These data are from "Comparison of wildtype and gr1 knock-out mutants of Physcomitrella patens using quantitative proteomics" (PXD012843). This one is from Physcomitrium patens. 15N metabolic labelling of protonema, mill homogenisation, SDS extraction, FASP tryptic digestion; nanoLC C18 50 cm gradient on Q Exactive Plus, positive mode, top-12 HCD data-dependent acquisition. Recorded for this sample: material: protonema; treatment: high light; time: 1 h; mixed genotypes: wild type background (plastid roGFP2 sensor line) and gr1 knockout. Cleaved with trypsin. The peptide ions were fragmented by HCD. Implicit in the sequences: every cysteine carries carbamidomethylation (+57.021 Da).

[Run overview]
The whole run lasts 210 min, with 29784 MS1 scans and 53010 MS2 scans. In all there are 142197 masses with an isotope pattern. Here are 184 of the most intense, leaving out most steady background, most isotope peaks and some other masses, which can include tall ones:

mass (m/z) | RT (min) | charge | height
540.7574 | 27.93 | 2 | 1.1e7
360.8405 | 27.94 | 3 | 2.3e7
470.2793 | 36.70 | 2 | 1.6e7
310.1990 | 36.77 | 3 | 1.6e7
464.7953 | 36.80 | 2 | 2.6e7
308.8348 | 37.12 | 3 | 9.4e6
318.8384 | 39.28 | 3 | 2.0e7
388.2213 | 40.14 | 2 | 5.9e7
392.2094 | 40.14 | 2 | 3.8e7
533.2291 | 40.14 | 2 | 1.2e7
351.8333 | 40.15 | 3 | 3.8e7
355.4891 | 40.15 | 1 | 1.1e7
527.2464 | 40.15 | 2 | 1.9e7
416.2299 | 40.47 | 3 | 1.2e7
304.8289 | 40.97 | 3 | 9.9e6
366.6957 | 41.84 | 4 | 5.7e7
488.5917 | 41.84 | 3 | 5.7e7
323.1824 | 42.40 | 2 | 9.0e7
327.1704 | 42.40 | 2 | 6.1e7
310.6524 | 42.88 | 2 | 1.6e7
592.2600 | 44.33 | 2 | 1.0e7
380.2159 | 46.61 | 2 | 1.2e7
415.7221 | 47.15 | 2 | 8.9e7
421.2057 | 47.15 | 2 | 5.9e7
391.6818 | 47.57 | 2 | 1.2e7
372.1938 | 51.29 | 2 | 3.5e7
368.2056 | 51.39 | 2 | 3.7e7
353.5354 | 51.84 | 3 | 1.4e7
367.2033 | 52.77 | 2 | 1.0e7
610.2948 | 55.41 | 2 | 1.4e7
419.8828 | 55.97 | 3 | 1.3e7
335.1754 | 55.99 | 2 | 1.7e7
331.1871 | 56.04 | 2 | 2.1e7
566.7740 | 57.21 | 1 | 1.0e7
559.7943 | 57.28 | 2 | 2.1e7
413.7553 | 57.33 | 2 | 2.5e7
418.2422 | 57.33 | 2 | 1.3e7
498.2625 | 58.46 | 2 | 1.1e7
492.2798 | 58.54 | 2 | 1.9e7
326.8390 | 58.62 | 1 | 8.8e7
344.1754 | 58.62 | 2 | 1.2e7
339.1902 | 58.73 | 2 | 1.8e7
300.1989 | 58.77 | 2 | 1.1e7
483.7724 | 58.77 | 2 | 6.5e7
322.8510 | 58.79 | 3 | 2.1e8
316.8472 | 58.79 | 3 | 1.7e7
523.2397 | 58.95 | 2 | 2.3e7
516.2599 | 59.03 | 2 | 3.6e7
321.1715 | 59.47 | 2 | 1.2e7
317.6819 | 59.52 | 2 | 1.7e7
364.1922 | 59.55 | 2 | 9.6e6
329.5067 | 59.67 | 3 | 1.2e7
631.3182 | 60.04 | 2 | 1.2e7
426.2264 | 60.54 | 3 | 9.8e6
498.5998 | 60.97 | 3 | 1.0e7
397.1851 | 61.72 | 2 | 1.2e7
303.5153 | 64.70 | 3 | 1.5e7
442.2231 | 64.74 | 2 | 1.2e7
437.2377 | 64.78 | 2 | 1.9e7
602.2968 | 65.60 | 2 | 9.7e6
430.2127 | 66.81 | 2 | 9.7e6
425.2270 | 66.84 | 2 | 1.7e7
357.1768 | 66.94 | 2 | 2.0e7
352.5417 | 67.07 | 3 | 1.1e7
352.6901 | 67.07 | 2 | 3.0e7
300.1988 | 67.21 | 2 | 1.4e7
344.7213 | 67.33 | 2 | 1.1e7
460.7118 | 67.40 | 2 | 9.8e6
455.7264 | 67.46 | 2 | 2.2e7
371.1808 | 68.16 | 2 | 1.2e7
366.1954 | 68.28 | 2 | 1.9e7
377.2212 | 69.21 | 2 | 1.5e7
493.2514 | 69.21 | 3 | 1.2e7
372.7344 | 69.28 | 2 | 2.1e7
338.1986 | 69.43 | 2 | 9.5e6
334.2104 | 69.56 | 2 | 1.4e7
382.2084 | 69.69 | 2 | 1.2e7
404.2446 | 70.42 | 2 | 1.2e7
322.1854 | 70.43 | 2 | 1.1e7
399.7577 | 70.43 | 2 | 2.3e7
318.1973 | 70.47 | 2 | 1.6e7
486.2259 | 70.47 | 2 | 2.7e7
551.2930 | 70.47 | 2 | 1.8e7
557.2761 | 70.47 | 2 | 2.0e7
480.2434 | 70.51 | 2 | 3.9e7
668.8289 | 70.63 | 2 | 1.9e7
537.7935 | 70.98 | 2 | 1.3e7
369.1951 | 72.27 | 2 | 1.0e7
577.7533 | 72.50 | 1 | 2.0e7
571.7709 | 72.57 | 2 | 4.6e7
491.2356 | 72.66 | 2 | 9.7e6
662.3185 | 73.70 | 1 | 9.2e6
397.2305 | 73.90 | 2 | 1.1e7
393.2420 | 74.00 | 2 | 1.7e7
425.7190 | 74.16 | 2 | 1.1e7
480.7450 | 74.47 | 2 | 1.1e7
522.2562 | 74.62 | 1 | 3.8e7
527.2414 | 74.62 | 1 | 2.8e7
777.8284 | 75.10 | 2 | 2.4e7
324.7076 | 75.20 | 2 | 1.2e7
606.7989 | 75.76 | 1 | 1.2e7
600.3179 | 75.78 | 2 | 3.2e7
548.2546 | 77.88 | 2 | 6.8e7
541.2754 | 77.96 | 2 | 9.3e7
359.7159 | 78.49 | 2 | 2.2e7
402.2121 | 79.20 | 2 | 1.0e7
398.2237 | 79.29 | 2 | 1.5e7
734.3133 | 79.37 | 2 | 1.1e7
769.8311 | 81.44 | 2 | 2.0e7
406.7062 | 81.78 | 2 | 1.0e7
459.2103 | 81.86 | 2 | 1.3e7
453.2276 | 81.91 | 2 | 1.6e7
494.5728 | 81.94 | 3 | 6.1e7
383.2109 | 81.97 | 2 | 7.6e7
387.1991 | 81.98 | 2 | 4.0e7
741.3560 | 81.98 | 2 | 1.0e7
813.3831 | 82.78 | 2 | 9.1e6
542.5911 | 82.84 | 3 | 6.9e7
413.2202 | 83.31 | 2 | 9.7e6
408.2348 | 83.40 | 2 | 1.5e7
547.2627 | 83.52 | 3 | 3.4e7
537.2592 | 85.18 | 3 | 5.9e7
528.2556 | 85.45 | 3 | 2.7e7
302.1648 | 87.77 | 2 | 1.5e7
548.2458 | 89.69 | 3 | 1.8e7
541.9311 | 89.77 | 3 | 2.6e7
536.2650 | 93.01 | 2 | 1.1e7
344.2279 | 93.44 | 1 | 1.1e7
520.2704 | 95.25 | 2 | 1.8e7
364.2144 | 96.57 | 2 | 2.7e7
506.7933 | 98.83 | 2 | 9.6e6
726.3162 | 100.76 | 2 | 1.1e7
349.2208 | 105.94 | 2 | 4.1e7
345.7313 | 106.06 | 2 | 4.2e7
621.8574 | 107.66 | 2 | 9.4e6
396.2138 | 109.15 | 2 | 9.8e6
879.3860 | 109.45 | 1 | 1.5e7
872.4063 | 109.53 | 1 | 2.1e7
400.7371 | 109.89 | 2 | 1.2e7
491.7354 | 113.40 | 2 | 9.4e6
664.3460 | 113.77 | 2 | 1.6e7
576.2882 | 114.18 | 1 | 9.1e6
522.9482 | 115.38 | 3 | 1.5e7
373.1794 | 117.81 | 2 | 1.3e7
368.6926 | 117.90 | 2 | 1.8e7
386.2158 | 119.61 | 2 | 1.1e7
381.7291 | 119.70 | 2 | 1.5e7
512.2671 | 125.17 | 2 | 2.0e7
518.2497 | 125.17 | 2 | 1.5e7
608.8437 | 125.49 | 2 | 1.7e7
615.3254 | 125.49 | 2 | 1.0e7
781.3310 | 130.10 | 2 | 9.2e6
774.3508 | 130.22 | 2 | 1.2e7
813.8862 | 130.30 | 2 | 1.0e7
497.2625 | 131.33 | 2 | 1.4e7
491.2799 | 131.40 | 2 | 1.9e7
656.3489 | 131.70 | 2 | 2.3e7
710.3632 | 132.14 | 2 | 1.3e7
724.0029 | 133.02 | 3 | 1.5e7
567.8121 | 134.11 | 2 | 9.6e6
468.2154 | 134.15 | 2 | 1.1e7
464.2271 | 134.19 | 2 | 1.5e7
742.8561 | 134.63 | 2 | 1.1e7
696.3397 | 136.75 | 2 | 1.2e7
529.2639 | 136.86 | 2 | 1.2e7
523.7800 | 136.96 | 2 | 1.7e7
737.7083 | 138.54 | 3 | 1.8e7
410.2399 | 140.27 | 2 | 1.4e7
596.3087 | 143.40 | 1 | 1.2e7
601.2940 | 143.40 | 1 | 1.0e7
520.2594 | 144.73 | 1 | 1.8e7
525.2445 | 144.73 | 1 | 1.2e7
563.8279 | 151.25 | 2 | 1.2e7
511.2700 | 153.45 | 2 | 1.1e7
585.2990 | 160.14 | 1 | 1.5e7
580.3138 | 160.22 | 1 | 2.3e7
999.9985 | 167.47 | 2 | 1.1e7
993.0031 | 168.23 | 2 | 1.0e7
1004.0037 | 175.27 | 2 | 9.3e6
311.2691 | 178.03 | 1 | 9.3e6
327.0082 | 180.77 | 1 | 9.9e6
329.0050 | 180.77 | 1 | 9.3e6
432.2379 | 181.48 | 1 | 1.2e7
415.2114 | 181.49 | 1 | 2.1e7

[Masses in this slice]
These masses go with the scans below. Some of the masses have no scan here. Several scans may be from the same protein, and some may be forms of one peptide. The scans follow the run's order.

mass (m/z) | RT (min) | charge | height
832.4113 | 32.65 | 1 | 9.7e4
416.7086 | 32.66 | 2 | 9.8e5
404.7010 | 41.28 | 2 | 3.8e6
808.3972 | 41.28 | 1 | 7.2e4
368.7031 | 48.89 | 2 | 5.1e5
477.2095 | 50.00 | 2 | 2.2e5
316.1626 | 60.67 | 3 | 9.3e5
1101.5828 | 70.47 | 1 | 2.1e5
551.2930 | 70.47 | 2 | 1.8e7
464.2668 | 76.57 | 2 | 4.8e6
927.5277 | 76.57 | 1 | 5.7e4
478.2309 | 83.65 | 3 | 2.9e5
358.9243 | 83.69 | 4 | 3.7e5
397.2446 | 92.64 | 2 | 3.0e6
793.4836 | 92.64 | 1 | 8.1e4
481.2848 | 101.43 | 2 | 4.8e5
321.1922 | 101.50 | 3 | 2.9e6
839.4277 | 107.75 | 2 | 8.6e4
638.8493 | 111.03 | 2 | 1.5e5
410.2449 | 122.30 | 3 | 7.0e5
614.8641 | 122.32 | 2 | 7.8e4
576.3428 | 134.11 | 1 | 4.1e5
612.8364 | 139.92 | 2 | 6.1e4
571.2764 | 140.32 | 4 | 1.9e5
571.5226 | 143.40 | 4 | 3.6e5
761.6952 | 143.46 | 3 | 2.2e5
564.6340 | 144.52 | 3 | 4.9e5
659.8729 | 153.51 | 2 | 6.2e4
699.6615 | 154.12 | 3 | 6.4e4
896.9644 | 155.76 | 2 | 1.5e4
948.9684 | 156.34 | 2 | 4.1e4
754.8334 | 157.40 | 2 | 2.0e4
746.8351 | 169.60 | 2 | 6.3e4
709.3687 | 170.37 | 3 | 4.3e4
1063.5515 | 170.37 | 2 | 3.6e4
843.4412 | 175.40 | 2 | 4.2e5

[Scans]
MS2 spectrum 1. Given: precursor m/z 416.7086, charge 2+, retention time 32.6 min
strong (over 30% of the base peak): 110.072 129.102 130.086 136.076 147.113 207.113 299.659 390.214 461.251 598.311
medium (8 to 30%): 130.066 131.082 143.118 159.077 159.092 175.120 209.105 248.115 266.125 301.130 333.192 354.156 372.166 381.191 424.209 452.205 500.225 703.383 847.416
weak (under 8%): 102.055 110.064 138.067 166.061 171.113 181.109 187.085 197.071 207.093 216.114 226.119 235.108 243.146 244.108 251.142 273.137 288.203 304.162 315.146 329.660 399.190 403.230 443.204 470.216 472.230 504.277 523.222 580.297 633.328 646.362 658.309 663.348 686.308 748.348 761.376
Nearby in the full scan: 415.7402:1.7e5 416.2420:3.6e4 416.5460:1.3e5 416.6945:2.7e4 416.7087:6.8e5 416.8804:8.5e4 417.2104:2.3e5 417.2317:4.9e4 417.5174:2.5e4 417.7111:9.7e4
Fragment ions: 299.66: y5^2+, 136.08: immonium Y, 207.11: a2, 110.07: immonium H, 129.10: y1-H2O, 461.25: y4, 598.31: y5, 147.11: y1, 130.09: y1-NH3, 390.21: y3, 209.11: int HA, 372.17: b3, 381.19: y6^2+, 159.09: immonium W, 354.16: b3-H2O, 452.21: int HAGW, 301.13: int YH, 266.13: int HAG, 333.19: y2, 500.23: b5, 181.11: int HA-CO, 235.11: b2, 443.20: b4, 761.38: y6, 686.31: b6, 244.11: int GW, 658.31: a6, 315.15: int AGW, 273.14: int YH-CO, 472.23: a5, 216.11: int GW-CO
Peptide: AYHAGWK (prob. 99%)
Protein: Plastocyanin-like domain-containing protein (LOC112273318, A0A2K1IW34)
Probable second peptide in the scan: SANKVDETVER, charge 3, m/z 416.55; its peaks: 159.08: b2, 175.12: y1, 304.16: y2, 403.23: y3, 504.28: y4, 748.35: y6, 847.42: y7

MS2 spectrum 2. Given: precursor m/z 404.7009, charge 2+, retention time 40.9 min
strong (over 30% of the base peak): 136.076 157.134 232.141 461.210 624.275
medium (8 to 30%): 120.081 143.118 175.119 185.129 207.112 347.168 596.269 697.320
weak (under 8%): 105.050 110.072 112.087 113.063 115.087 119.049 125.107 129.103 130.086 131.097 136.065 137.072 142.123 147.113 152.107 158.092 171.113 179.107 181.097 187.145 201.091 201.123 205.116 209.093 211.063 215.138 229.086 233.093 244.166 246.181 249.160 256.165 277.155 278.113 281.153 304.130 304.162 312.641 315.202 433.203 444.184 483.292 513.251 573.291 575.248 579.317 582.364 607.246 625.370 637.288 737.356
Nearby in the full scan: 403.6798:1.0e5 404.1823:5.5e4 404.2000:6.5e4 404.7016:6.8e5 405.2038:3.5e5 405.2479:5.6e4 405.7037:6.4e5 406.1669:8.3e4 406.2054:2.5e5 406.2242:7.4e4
Fragment ions: 157.13: a2, 624.28: y5, 136.08: immonium Y, 232.14: y2, 461.21: y4, 185.13: b2, 175.12: y1, 347.17: y3, 249.16: int LY-CO, 444.18: y4-NH3, 607.25: y5-NH3, 312.64: y5^2+, 158.09: y1-NH3, 737.36: y6, 278.11: int YN, 112.09: immonium R-NH3, 277.16: int LY, 304.13: y5-NH3^2+
Peptide: ALYNDGR (prob. 99%)
Protein: Plastocyanin-like domain-containing protein (LOC112273318, A0A2K1IW34)

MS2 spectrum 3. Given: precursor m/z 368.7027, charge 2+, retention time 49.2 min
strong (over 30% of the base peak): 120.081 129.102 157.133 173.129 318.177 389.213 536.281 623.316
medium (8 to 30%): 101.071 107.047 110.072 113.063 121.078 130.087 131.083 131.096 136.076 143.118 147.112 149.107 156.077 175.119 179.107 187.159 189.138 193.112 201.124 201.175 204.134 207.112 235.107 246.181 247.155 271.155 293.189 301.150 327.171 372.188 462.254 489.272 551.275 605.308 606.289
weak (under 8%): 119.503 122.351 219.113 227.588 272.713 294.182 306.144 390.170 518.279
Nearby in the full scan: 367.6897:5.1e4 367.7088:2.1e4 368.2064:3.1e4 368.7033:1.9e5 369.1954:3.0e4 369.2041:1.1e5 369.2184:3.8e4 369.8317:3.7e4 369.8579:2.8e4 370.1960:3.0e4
Fragment ions: 623.32: y6, 120.08: immonium F, 536.28: y5, 173.13: a2, 129.10: y1-H2O, 318.18: y3, 389.21: y4, 201.12: b2, 204.13: y2, 147.11: y1, 301.15: y3-NH3, 130.09: y1-NH3, 235.11: int SF, 207.11: int SF-CO, 605.31: y6-H2O, 606.29: y6-NH3, 372.19: y4-NH3, 219.11: int FA, 306.14: int SFA
Peptide: ISFANGK (prob. 99%)
Protein: Plastocyanin-like domain-containing protein (LOC112273318, A0A2K1IW34)

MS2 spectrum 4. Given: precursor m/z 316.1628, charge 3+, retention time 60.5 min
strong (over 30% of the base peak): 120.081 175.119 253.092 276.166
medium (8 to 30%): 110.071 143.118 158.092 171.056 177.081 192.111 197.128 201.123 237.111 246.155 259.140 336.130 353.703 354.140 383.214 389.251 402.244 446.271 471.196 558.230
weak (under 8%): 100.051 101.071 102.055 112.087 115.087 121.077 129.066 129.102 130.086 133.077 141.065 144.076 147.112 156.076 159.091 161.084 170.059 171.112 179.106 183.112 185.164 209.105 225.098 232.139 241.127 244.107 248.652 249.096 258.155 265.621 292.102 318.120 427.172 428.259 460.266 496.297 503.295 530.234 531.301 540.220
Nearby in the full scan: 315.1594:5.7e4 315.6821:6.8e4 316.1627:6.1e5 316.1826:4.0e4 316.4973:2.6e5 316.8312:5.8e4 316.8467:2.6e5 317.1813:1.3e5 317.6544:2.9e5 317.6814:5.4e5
Fragment ions: 276.17: y2, 120.08: immonium F, 253.09: b2, 175.12: y1, 110.07: immonium H, 354.14: b3, 446.27: y4, 143.12: int GI-CO, 558.23: b5, 389.25: y3, 259.14: y2-NH3, 336.13: b3-H2O, 158.09: y1-NH3, 112.09: immonium R-NH3, 258.16: y2-H2O, 540.22: b5-H2O, 225.10: a2, 428.26: y4-H2O, 171.11: int GI, 530.23: a5
Peptide: DHTFGITR (prob. 99%)
Protein: Plastocyanin-like domain-containing protein (LOC112273318, A0A2K1IW34)

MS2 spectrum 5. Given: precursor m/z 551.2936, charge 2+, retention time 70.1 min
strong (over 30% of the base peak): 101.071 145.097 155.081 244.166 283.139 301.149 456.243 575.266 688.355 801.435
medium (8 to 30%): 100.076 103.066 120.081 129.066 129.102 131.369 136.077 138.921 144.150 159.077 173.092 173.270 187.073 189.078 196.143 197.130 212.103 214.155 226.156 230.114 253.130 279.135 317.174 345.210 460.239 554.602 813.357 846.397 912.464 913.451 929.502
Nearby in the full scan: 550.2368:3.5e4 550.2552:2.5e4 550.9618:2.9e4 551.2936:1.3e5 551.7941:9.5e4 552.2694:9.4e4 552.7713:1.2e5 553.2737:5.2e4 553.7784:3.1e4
Fragment ions: 101.07: immonium Q, 244.17: y2, 688.36: y6, 801.44: y7, 155.08: b2-H2O, 145.10: a2, 575.27: y5, 283.14: b3-H2O, 301.15: b3, 456.24: y8-H2O^2+, 173.09: b2, 129.10: y1-H2O, 929.50: y8, 345.21: y3, 230.11: int TQ, 460.24: y4, 226.16: y2-H2O, 912.46: y8-NH3, 279.14: y5-H2O^2+, 212.10: int TQ-H2O
Peptide: ATQIIDDTPK (prob. 99%)
Protein: Photosystem II reaction center protein H (psbH, Q6YXN1)

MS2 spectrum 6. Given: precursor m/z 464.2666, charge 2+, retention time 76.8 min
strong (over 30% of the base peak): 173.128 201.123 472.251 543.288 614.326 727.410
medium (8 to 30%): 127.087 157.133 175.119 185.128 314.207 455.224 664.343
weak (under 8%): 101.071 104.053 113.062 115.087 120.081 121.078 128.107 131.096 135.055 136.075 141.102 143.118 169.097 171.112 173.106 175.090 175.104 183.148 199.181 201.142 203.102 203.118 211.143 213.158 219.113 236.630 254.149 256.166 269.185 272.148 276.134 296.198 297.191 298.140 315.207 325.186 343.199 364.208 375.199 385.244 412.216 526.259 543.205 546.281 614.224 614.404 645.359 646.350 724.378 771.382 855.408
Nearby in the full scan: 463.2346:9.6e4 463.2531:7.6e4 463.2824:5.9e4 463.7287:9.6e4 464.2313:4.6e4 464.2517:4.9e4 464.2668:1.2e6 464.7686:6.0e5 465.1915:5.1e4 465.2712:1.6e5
Fragment ions: 173.13: a2, 614.33: y6, 201.12: b2, 727.41: y7, 472.25: y4, 543.29: y5, 175.12: y1, 185.13: int IA, 314.21: b3, 455.22: y4-NH3, 157.13: int IA-CO, 236.63: y4^2+, 272.15: y5^2+, 256.17: int IAA, 169.10: int AP, 298.14: int PAE, 385.24: b4, 141.10: int AP-CO, 375.20: y3, 526.26: y5-NH3, 296.20: b3-H2O, 364.21: y7^2+
Peptide: SLIAAPAER (prob. 99%)
Protein: Plastocyanin-like domain-containing protein (LOC112273318, A0A2K1IW34)

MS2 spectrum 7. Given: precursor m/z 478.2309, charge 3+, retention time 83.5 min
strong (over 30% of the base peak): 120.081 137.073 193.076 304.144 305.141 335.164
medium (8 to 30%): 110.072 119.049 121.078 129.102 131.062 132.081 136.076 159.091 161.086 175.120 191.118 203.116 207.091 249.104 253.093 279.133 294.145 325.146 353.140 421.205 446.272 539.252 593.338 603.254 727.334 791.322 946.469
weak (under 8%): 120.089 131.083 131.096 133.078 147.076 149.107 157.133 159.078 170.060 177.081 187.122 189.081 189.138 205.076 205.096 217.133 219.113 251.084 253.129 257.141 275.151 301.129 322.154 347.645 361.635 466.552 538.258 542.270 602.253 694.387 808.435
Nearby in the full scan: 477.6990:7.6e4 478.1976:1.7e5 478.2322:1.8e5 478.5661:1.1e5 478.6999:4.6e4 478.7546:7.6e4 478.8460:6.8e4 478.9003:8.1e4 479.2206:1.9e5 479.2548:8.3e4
Fragment ions: 120.08: immonium F, 159.09: immonium W, 175.12: y1, 110.07: immonium H, 446.27: y4, 136.08: immonium Y, 593.34: y5, 946.47: y8, 694.39: y6, 322.15: a2, 542.27: y9^2+
Peptide: WYHDHTFGITR (prob. 95%)
Protein: Plastocyanin-like domain-containing protein (LOC112273318, A0A2K1IW34)

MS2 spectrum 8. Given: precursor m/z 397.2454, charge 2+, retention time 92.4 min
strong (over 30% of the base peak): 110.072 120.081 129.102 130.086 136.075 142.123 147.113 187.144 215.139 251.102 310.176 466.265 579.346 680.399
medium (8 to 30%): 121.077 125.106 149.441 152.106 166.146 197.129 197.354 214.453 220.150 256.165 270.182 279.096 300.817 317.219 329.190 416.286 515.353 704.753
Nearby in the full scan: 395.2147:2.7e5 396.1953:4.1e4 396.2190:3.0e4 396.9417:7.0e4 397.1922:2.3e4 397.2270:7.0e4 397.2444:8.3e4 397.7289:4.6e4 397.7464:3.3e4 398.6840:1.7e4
Fragment ions: 310.18: y2, 147.11: y1, 579.35: y5, 136.08: immonium Y, 187.14: a2, 129.10: y1-H2O, 466.27: y4, 215.14: b2, 130.09: y1-NH3, 680.40: y6, 270.18: int IGV, 197.13: b2-H2O
Peptide: LTIGVYK (prob. 90%)
Protein: Plastocyanin-like domain-containing protein (LOC112273318, A0A2K1IW34)

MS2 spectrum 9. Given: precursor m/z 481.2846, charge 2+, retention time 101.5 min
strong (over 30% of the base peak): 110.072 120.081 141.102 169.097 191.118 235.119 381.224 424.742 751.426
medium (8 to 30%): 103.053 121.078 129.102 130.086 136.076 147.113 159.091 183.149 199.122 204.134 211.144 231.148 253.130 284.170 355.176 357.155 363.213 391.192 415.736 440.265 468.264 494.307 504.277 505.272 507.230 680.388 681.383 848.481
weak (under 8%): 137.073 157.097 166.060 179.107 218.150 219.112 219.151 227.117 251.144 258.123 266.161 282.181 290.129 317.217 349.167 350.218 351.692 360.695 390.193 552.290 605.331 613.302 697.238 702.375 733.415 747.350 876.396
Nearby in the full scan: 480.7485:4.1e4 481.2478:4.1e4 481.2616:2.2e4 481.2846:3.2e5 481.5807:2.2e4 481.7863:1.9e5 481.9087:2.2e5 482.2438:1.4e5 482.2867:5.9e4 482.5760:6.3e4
Fragment ions: 381.22: y3, 424.74: y7^2+, 141.10: int PA-CO, 110.07: immonium H, 751.43: y6, 169.10: int PA, 235.12: int PH, 147.11: y1, 680.39: y5, 363.21: y3-H2O, 183.15: a2, 355.18: int PAW, 211.14: b2, 848.48: y7, 129.10: y1-H2O, 494.31: y4, 130.09: y1-NH3, 284.17: y2, 468.26: b4, 159.09: immonium W, 440.27: a4, 282.18: b3, 702.38: int PAWIPH, 258.12: int AW, 266.16: y2-H2O
Peptide: LPAWIPHK (prob. 99%)
Protein: Plastocyanin-like domain-containing protein (LOC112273318, A0A2K1IW34)

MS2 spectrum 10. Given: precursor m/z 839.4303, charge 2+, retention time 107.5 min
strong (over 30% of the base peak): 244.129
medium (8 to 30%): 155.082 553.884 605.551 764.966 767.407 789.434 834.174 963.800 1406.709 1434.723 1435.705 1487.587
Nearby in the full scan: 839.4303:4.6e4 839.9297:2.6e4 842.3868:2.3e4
Fragment ions: 244.13: y3, 1434.72: b14, 1435.71: y15, 767.41: b7, 155.08: int PG
Peptide: IERPVGDEPAAEAVPGA (prob. 60%)
Protein: Small ribosomal subunit protein eS1 (LOC112288800, A9SHV3), if the peptide is right

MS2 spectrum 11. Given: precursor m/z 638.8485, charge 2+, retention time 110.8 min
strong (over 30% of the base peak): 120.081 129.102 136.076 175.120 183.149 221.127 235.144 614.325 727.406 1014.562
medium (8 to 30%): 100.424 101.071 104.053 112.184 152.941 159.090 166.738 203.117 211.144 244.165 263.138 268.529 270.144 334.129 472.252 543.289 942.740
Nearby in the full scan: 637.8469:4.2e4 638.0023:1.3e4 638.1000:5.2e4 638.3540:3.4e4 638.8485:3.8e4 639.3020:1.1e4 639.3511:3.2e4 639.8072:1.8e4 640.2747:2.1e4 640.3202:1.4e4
Compared with scan 6, the neutral mass is about 349.16 Da heavier. The peaks in common include scan 6's y1, y4, y5, y6 and y7.
Fragment ions: 235.14: a2, 136.08: immonium Y, 614.33: y6, 1014.56: y10, 727.41: y7, 175.12: y1, 263.14: b2, 543.29: y5, 472.25: y4
Peptide: YVSSLIAAPAER (prob. 99%)
Protein: Plastocyanin-like domain-containing protein (LOC112273318, A0A2K1IW34)

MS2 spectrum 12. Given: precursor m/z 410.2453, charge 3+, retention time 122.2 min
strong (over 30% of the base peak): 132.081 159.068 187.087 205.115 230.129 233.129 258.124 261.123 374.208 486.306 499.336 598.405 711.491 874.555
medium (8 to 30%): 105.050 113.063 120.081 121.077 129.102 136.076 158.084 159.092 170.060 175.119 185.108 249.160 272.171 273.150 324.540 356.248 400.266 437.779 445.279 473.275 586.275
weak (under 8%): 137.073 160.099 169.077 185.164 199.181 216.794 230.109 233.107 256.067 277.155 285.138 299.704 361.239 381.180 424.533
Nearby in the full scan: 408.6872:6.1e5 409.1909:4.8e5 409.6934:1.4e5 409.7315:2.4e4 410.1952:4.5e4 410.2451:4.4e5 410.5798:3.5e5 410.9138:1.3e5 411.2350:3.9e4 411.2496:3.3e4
Fragment ions: 233.13: int PY-CO, 261.12: int PY, 230.13: a2, 711.49: y6, 598.41: y5, 499.34: y4, 486.31: y8^2+, 374.21: int PYL, 258.12: b2, 874.56: y7, 272.17: y2, 400.27: y3, 324.54: y8^3+, 159.09: immonium W, 136.08: immonium Y, 437.78: y7^2+, 356.25: y6^2+, 175.12: y1, 249.16: int YL-CO, 473.28: int PYLV, 277.16: int YL, 299.70: y5^2+
Peptide: AWPYLVVKPR (prob. 99%)
Protein: Plastocyanin-like domain-containing protein (LOC112273318, A0A2K1IW34)

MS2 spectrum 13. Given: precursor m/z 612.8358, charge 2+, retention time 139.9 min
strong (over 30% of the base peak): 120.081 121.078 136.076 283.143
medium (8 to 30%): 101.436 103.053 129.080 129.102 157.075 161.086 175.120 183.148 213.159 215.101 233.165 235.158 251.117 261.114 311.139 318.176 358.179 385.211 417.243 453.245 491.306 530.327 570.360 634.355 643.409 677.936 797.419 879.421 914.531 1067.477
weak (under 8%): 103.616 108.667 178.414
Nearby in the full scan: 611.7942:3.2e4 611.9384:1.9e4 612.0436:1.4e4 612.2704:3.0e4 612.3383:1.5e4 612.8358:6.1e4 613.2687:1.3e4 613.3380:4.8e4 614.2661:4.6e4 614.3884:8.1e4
Fragment ions: 136.08: immonium Y, 283.14: a2, 120.08: immonium F, 914.53: y9, 643.41: y6, 530.33: y5, 417.24: y4, 318.18: y3, 129.10: y1-H2O, 215.10: int DV, 311.14: b2, 213.16: int VI
Peptide: YFGDVILVNGK (prob. 99%)
Protein: Plastocyanin-like domain-containing protein (LOC112273318, A0A2K1IW34)

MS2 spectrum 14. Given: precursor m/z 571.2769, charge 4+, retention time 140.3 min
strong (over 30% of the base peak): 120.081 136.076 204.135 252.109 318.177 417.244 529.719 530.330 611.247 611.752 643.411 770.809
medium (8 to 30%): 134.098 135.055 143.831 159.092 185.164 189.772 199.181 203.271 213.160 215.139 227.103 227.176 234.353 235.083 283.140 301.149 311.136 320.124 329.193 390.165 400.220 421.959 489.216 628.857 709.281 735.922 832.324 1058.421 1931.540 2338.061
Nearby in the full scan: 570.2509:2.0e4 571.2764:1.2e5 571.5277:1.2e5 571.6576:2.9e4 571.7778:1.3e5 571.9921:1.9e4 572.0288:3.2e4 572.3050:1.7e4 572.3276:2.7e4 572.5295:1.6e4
Relative to scan 13, this peptide measures about 1057.42 Da heavier. Recurring here: scan 13's y3, y4, y5 and y6.
Fragment ions: 120.08: immonium F, 530.33: y5, 529.72: b8^2+, 318.18: y3, 417.24: y4, 136.08: immonium Y, 252.11: b2, 611.75: b9^2+ isotope, 643.41: y6, 770.81: b12^2+, 611.25: b9^2+, 204.14: y2, 832.32: b6, 227.10: int PE, 213.16: int VI, 301.15: y3-NH3, 235.08: b2-NH3, 1058.42: b8, 390.17: int PEY, 159.09: immonium W, 709.28: int PEYFGD, 185.16: int VI-CO, 199.18: int IL-CO, 227.18: int IL, 320.12: int FGD, 311.14: int YF, 400.22: y4-NH3
Peptide: NHPHWCPEYFGDVILVNGK (prob. 99%)
Protein: Plastocyanin-like domain-containing protein (LOC112273318, A0A2K1IW34)

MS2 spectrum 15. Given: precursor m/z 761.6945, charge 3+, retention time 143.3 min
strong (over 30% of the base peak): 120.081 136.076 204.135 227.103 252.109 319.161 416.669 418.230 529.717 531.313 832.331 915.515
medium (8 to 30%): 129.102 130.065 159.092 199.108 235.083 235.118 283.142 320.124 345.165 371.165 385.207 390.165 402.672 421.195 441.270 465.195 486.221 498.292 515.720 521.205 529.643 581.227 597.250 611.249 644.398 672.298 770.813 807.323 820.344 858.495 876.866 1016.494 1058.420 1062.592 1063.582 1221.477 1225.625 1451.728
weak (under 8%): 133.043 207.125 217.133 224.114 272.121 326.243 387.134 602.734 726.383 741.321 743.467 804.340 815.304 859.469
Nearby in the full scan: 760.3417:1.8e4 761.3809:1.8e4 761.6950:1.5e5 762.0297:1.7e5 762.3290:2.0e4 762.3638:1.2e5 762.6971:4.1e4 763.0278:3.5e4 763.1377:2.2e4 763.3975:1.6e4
Compared with scan 14, the neutral mass is about 0.98 Da heavier. The peaks in common include that scan's b2, b6, b8, b8^2+, b9^2+, b12^2+ and y2. Moved by the same mass: that scan's y3 to 319.16, y4 to 418.23, y5 to 531.31, y6 to 644.40.
Fragment ions: 529.72: b8^2+, 832.33: b6, 319.16: y3, 227.10: int PE, 120.08: immonium F, 252.11: b2, 136.08: immonium Y, 416.67: b6^2+, 915.52: y9, 204.14: y2, 531.31: y5, 418.23: y4, 1062.59: y10, 235.08: b2-NH3, 1058.42: b8, 611.25: b9^2+, 770.81: b12^2+, 390.17: int PEY, 199.11: int PE-CO, 235.12: int HP, 644.40: y6, 486.22: b4, 807.32: int PHWCPE, 672.30: b5, 159.09: immonium W, 581.23: int PHWC, 129.10: y1-H2O, 320.12: int FGD, 521.21: b8-NH3^2+, 465.20: b7^2+, 858.50: y8, 1016.49: y17^2+, 441.27: int DVIL, 421.20: int PHW, 820.34: b13^2+, 385.21: int GDVI, 804.34: a6, 815.30: b6-NH3, 133.04: immonium C(cam), 743.47: y7, 207.13: int HP-CO, 326.24: int VIL, 224.11: a2, 602.73: b9-NH3^2+, 387.13: int CPE
Peptide: NHPHWCPEYFGDVILVN(deam)GK (prob. 99%)
Protein: Plastocyanin-like domain-containing protein (LOC112273318, A0A2K1IW34)

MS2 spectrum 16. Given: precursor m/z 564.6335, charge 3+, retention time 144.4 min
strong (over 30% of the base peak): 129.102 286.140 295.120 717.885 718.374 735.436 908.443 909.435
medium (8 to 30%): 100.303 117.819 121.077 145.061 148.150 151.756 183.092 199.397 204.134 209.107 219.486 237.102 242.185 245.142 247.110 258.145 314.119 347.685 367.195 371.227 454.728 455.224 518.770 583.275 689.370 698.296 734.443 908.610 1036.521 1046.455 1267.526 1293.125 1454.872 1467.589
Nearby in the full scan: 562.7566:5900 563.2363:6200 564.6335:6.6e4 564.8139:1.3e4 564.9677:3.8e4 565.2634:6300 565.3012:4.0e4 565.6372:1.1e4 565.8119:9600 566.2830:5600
Fragment ions: 908.44: y8, 129.10: y1-H2O, 717.89: y13^2+, 286.14: int LGD, 145.06: b2, 204.13: y2, 698.30: y6, 583.28: y5, 518.77: y9^2+, 367.20: y3, 258.15: b3, 689.37: y12^2+, 1036.52: y9, 454.73: y8^2+
Peptide: SGLGDILKPLN(deam)SEYGK (prob. 99%)
Protein: Photosystem II reaction center protein H (psbH, Q6YXN1)

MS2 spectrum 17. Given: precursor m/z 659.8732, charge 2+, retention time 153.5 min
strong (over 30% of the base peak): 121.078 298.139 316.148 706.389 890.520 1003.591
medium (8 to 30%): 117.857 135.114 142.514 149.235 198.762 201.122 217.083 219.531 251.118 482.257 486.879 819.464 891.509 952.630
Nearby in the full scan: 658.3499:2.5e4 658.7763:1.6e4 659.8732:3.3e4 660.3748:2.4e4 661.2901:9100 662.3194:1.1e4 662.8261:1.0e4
Fragment ions: 706.39: y6, 890.52: y8, 298.14: b3-H2O, 316.15: b3, 1003.59: y9, 201.12: int TV, 217.08: b2, 819.46: y7, 482.26: b5-H2O
Peptide: DTVIALPGYITR (prob. 90%)
Protein: Plastocyanin-like domain-containing protein (LOC112273318, A0A2K1IW34)

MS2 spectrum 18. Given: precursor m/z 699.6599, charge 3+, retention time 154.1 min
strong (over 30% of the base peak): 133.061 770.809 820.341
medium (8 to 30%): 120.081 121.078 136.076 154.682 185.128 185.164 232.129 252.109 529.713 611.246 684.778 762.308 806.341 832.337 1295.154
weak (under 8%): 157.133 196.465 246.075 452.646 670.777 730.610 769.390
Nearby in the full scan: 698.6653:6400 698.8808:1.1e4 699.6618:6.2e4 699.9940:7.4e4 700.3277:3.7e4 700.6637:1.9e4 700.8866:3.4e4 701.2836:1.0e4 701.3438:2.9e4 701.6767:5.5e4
Against scan 14, the neutral mass is about 185.12 Da lighter. Shared peaks include that scan's b2, b6, b8^2+, b9^2+ and b12^2+. Shifted by that mass: scan 14's y3 to 133.06 (y1 here), y4 to 232.13 (y2 here).
Fragment ions: 770.81: b12^2+, 133.06: y1, 820.34: b13^2+, 611.25: b9^2+, 120.08: immonium F, 232.13: y2, 684.78: b10^2+, 136.08: immonium Y, 252.11: b2, 832.34: b6, 529.71: b8^2+, 762.31: b12-NH3^2+
Peptide: NHPHWCPEYFGDVILVN (prob. 99%)
Protein: Plastocyanin-like domain-containing protein (LOC112273318, A0A2K1IW34)

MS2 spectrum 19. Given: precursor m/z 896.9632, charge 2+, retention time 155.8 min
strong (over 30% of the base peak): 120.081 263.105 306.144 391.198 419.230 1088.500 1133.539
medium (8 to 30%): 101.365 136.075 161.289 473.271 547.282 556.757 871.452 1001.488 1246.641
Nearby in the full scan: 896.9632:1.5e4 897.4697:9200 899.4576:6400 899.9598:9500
Fragment ions: 306.14: b3, 120.08: immonium F, 1133.54: y11, 263.11: y2, 391.20: y3, 419.23: b4, 1246.64: y12, 547.28: b5
Peptide: TGFIQIGTDGGLLEKPM(ox) (prob. 90%)
Protein: Plastocyanin-like domain-containing protein (LOC112273318, A0A2K1IW34)

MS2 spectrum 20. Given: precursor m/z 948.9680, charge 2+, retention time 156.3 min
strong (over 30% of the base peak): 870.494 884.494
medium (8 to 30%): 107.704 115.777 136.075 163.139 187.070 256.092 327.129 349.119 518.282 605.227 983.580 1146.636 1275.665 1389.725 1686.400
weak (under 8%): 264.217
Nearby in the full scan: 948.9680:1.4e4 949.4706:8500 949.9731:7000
Fragment ions: 870.49: y8, 1146.64: y10, 983.58: y9, 256.09: b3-H2O, 1389.73: y12, 605.23: b6-NH3, 327.13: b4-H2O, 1275.67: y11, 518.28: y4, 136.08: immonium Y, 187.07: b2
Peptide: GESAYNEYIPGVVEELK (prob. 90%)
Protein: arginine--tRNA ligase (LOC112288833, A0A2K1JSZ7)

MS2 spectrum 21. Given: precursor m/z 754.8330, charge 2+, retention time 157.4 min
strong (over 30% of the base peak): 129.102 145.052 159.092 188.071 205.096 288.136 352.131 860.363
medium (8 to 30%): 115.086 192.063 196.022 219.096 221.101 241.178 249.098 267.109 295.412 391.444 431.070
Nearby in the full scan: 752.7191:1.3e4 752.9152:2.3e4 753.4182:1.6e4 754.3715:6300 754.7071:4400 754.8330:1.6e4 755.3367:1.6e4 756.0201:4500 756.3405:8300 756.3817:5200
Fragment ions: 352.13: y2, 288.14: y2-CH4SO, 205.10: y1, 860.36: b7, 159.09: immonium W, 249.10: b2-H2O, 267.11: b2
Peptide: EHMFTVDPTVM(ox)W (prob. 90%)
Protein: Plastocyanin-like domain-containing protein (LOC112273318, A0A2K1IW34)

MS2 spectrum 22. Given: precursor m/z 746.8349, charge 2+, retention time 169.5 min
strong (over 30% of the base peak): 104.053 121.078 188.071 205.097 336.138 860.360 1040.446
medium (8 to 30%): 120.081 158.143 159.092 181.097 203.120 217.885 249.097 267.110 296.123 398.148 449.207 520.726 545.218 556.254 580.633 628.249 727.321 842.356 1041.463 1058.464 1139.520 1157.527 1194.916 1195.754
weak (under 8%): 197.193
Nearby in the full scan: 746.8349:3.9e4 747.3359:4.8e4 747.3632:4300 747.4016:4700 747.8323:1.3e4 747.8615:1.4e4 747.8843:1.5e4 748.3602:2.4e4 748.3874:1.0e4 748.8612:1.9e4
Relative to scan 21, the neutral mass is about 16.00 Da lighter. Shared peaks include that scan's b2, b7 and y1. Moved by the same mass: scan 21's y2 to 336.14.
Fragment ions: 205.10: y1, 336.14: y2, 860.36: b7, 104.05: immonium M, 1040.45: b9-H2O, 398.15: b3, 1157.53: b10, 120.08: immonium F, 727.32: b6-H2O, 267.11: b2, 842.36: b7-H2O, 1058.46: b9, 159.09: immonium W, 628.25: b5-H2O, 249.10: b2-H2O, 1139.52: b10-H2O, 545.22: b4, 520.73: b9-H2O^2+
Peptide: EHMFTVDPTVMW (prob. 99%)
Protein: Plastocyanin-like domain-containing protein (LOC112273318, A0A2K1IW34)

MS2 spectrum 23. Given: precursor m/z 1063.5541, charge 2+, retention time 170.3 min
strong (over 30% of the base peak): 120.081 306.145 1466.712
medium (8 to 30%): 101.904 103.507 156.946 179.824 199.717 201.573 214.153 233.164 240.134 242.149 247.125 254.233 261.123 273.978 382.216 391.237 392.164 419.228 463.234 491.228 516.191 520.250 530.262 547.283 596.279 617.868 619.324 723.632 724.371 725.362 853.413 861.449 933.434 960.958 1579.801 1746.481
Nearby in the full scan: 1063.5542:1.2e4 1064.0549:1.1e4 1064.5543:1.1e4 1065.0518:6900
Compared with scan 19, this peptide measures about 333.18 Da heavier. Recurring here: scan 19's b3, b4 and b5. Shifted by that mass: scan 19's y2 to 596.28 (y5 here), y3 to 724.37 (y6 here), y11 to 1466.71 (y14 here), y12 to 1579.80 (y15 here).
Fragment ions: 306.15: b3, 120.08: immonium F, 1466.71: y14, 547.28: b5, 724.37: y6, 242.15: int IQ, 419.23: b4, 596.28: y5, 1579.80: y15, 853.41: y7, 530.26: b5-NH3, 214.15: int IQ-CO, 391.24: a4, 392.16: int PMY
Peptide: TGFIQIGTDGGLLEKPMYVS (prob. 90%)
Protein: Plastocyanin-like domain-containing protein (LOC112273318, A0A2K1IW34)

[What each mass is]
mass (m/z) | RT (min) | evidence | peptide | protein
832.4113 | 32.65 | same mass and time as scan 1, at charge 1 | AYHAGWK | Plastocyanin-like domain-containing protein (A0A2K1IW34)
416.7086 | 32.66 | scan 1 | AYHAGWK | Plastocyanin-like domain-containing protein (A0A2K1IW34)
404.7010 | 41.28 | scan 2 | ALYNDGR | Plastocyanin-like domain-containing protein (A0A2K1IW34)
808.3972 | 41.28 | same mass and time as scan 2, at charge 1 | ALYNDGR | Plastocyanin-like domain-containing protein (A0A2K1IW34)
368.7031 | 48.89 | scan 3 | ISFANGK | Plastocyanin-like domain-containing protein (A0A2K1IW34)
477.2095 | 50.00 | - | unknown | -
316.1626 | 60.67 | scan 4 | DHTFGITR | Plastocyanin-like domain-containing protein (A0A2K1IW34)
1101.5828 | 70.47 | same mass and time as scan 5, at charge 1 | ATQIIDDTPK | psbH
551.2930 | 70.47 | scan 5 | ATQIIDDTPK | psbH
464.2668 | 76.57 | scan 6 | SLIAAPAER | Plastocyanin-like domain-containing protein (A0A2K1IW34)
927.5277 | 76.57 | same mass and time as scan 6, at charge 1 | SLIAAPAER | Plastocyanin-like domain-containing protein (A0A2K1IW34)
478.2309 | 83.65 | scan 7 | WYHDHTFGITR | Plastocyanin-like domain-containing protein (A0A2K1IW34)
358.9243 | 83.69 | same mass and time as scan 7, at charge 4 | WYHDHTFGITR | Plastocyanin-like domain-containing protein (A0A2K1IW34)
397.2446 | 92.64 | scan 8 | LTIGVYK | Plastocyanin-like domain-containing protein (A0A2K1IW34)
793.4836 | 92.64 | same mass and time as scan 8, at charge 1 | LTIGVYK | Plastocyanin-like domain-containing protein (A0A2K1IW34)
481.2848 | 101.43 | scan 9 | LPAWIPHK | Plastocyanin-like domain-containing protein (A0A2K1IW34)
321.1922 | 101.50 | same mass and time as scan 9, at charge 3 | LPAWIPHK | Plastocyanin-like domain-containing protein (A0A2K1IW34)
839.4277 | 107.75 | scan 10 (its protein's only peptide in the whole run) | IERPVGDEPAAEAVPGA (uncertain) | Small ribosomal subunit protein eS1 (A9SHV3), if the peptide is right (rests on one peptide)
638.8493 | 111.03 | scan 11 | YVSSLIAAPAER | Plastocyanin-like domain-containing protein (A0A2K1IW34)
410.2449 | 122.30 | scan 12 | AWPYLVVKPR | Plastocyanin-like domain-containing protein (A0A2K1IW34)
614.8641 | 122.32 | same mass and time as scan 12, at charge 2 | AWPYLVVKPR | Plastocyanin-like domain-containing protein (A0A2K1IW34)
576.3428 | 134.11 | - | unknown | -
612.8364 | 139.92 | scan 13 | YFGDVILVNGK | Plastocyanin-like domain-containing protein (A0A2K1IW34)
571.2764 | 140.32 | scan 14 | NHPHWCPEYFGDVILVNGK | Plastocyanin-like domain-containing protein (A0A2K1IW34)
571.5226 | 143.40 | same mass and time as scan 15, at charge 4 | NHPHWCPEYFGDVILVN(deam)GK | Plastocyanin-like domain-containing protein (A0A2K1IW34)
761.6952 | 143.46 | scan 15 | NHPHWCPEYFGDVILVN(deam)GK | Plastocyanin-like domain-containing protein (A0A2K1IW34)
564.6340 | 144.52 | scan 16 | SGLGDILKPLN(deam)SEYGK | psbH
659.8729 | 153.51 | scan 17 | DTVIALPGYITR | Plastocyanin-like domain-containing protein (A0A2K1IW34)
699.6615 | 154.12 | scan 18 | NHPHWCPEYFGDVILVN | Plastocyanin-like domain-containing protein (A0A2K1IW34)
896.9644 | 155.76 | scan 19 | TGFIQIGTDGGLLEKPM(ox) | Plastocyanin-like domain-containing protein (A0A2K1IW34)
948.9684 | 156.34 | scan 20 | GESAYNEYIPGVVEELK | arginine--tRNA ligase (A0A2K1JSZ7)
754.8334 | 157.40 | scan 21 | EHMFTVDPTVM(ox)W | Plastocyanin-like domain-containing protein (A0A2K1IW34)
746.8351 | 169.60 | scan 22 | EHMFTVDPTVMW | Plastocyanin-like domain-containing protein (A0A2K1IW34)
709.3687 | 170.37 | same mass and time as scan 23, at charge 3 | TGFIQIGTDGGLLEKPMYVS | Plastocyanin-like domain-containing protein (A0A2K1IW34)
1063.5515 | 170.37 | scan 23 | TGFIQIGTDGGLLEKPMYVS | Plastocyanin-like domain-containing protein (A0A2K1IW34)
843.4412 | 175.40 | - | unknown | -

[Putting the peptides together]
- Scans 1, 2, 3, 4, 6, 7, 8, 9, 11, 12, 13, 14, 15, 17, 18, 19, 21, 22 and 23: 17 peptides of Plastocyanin-like domain-containing protein (LOC112273318, A0A2K1IW34). These scans cover residues 59-65, 67-73, 124-135, 193-203, 222-229, 241-247, 259-287, 311-339 and 517-535 of its 581 residues.
- Scans 5 and 16: 2 peptides of Photosystem II reaction center protein H (psbH, Q6YXN1). These scans cover residues 2-11 and 17-32 of its 74 residues.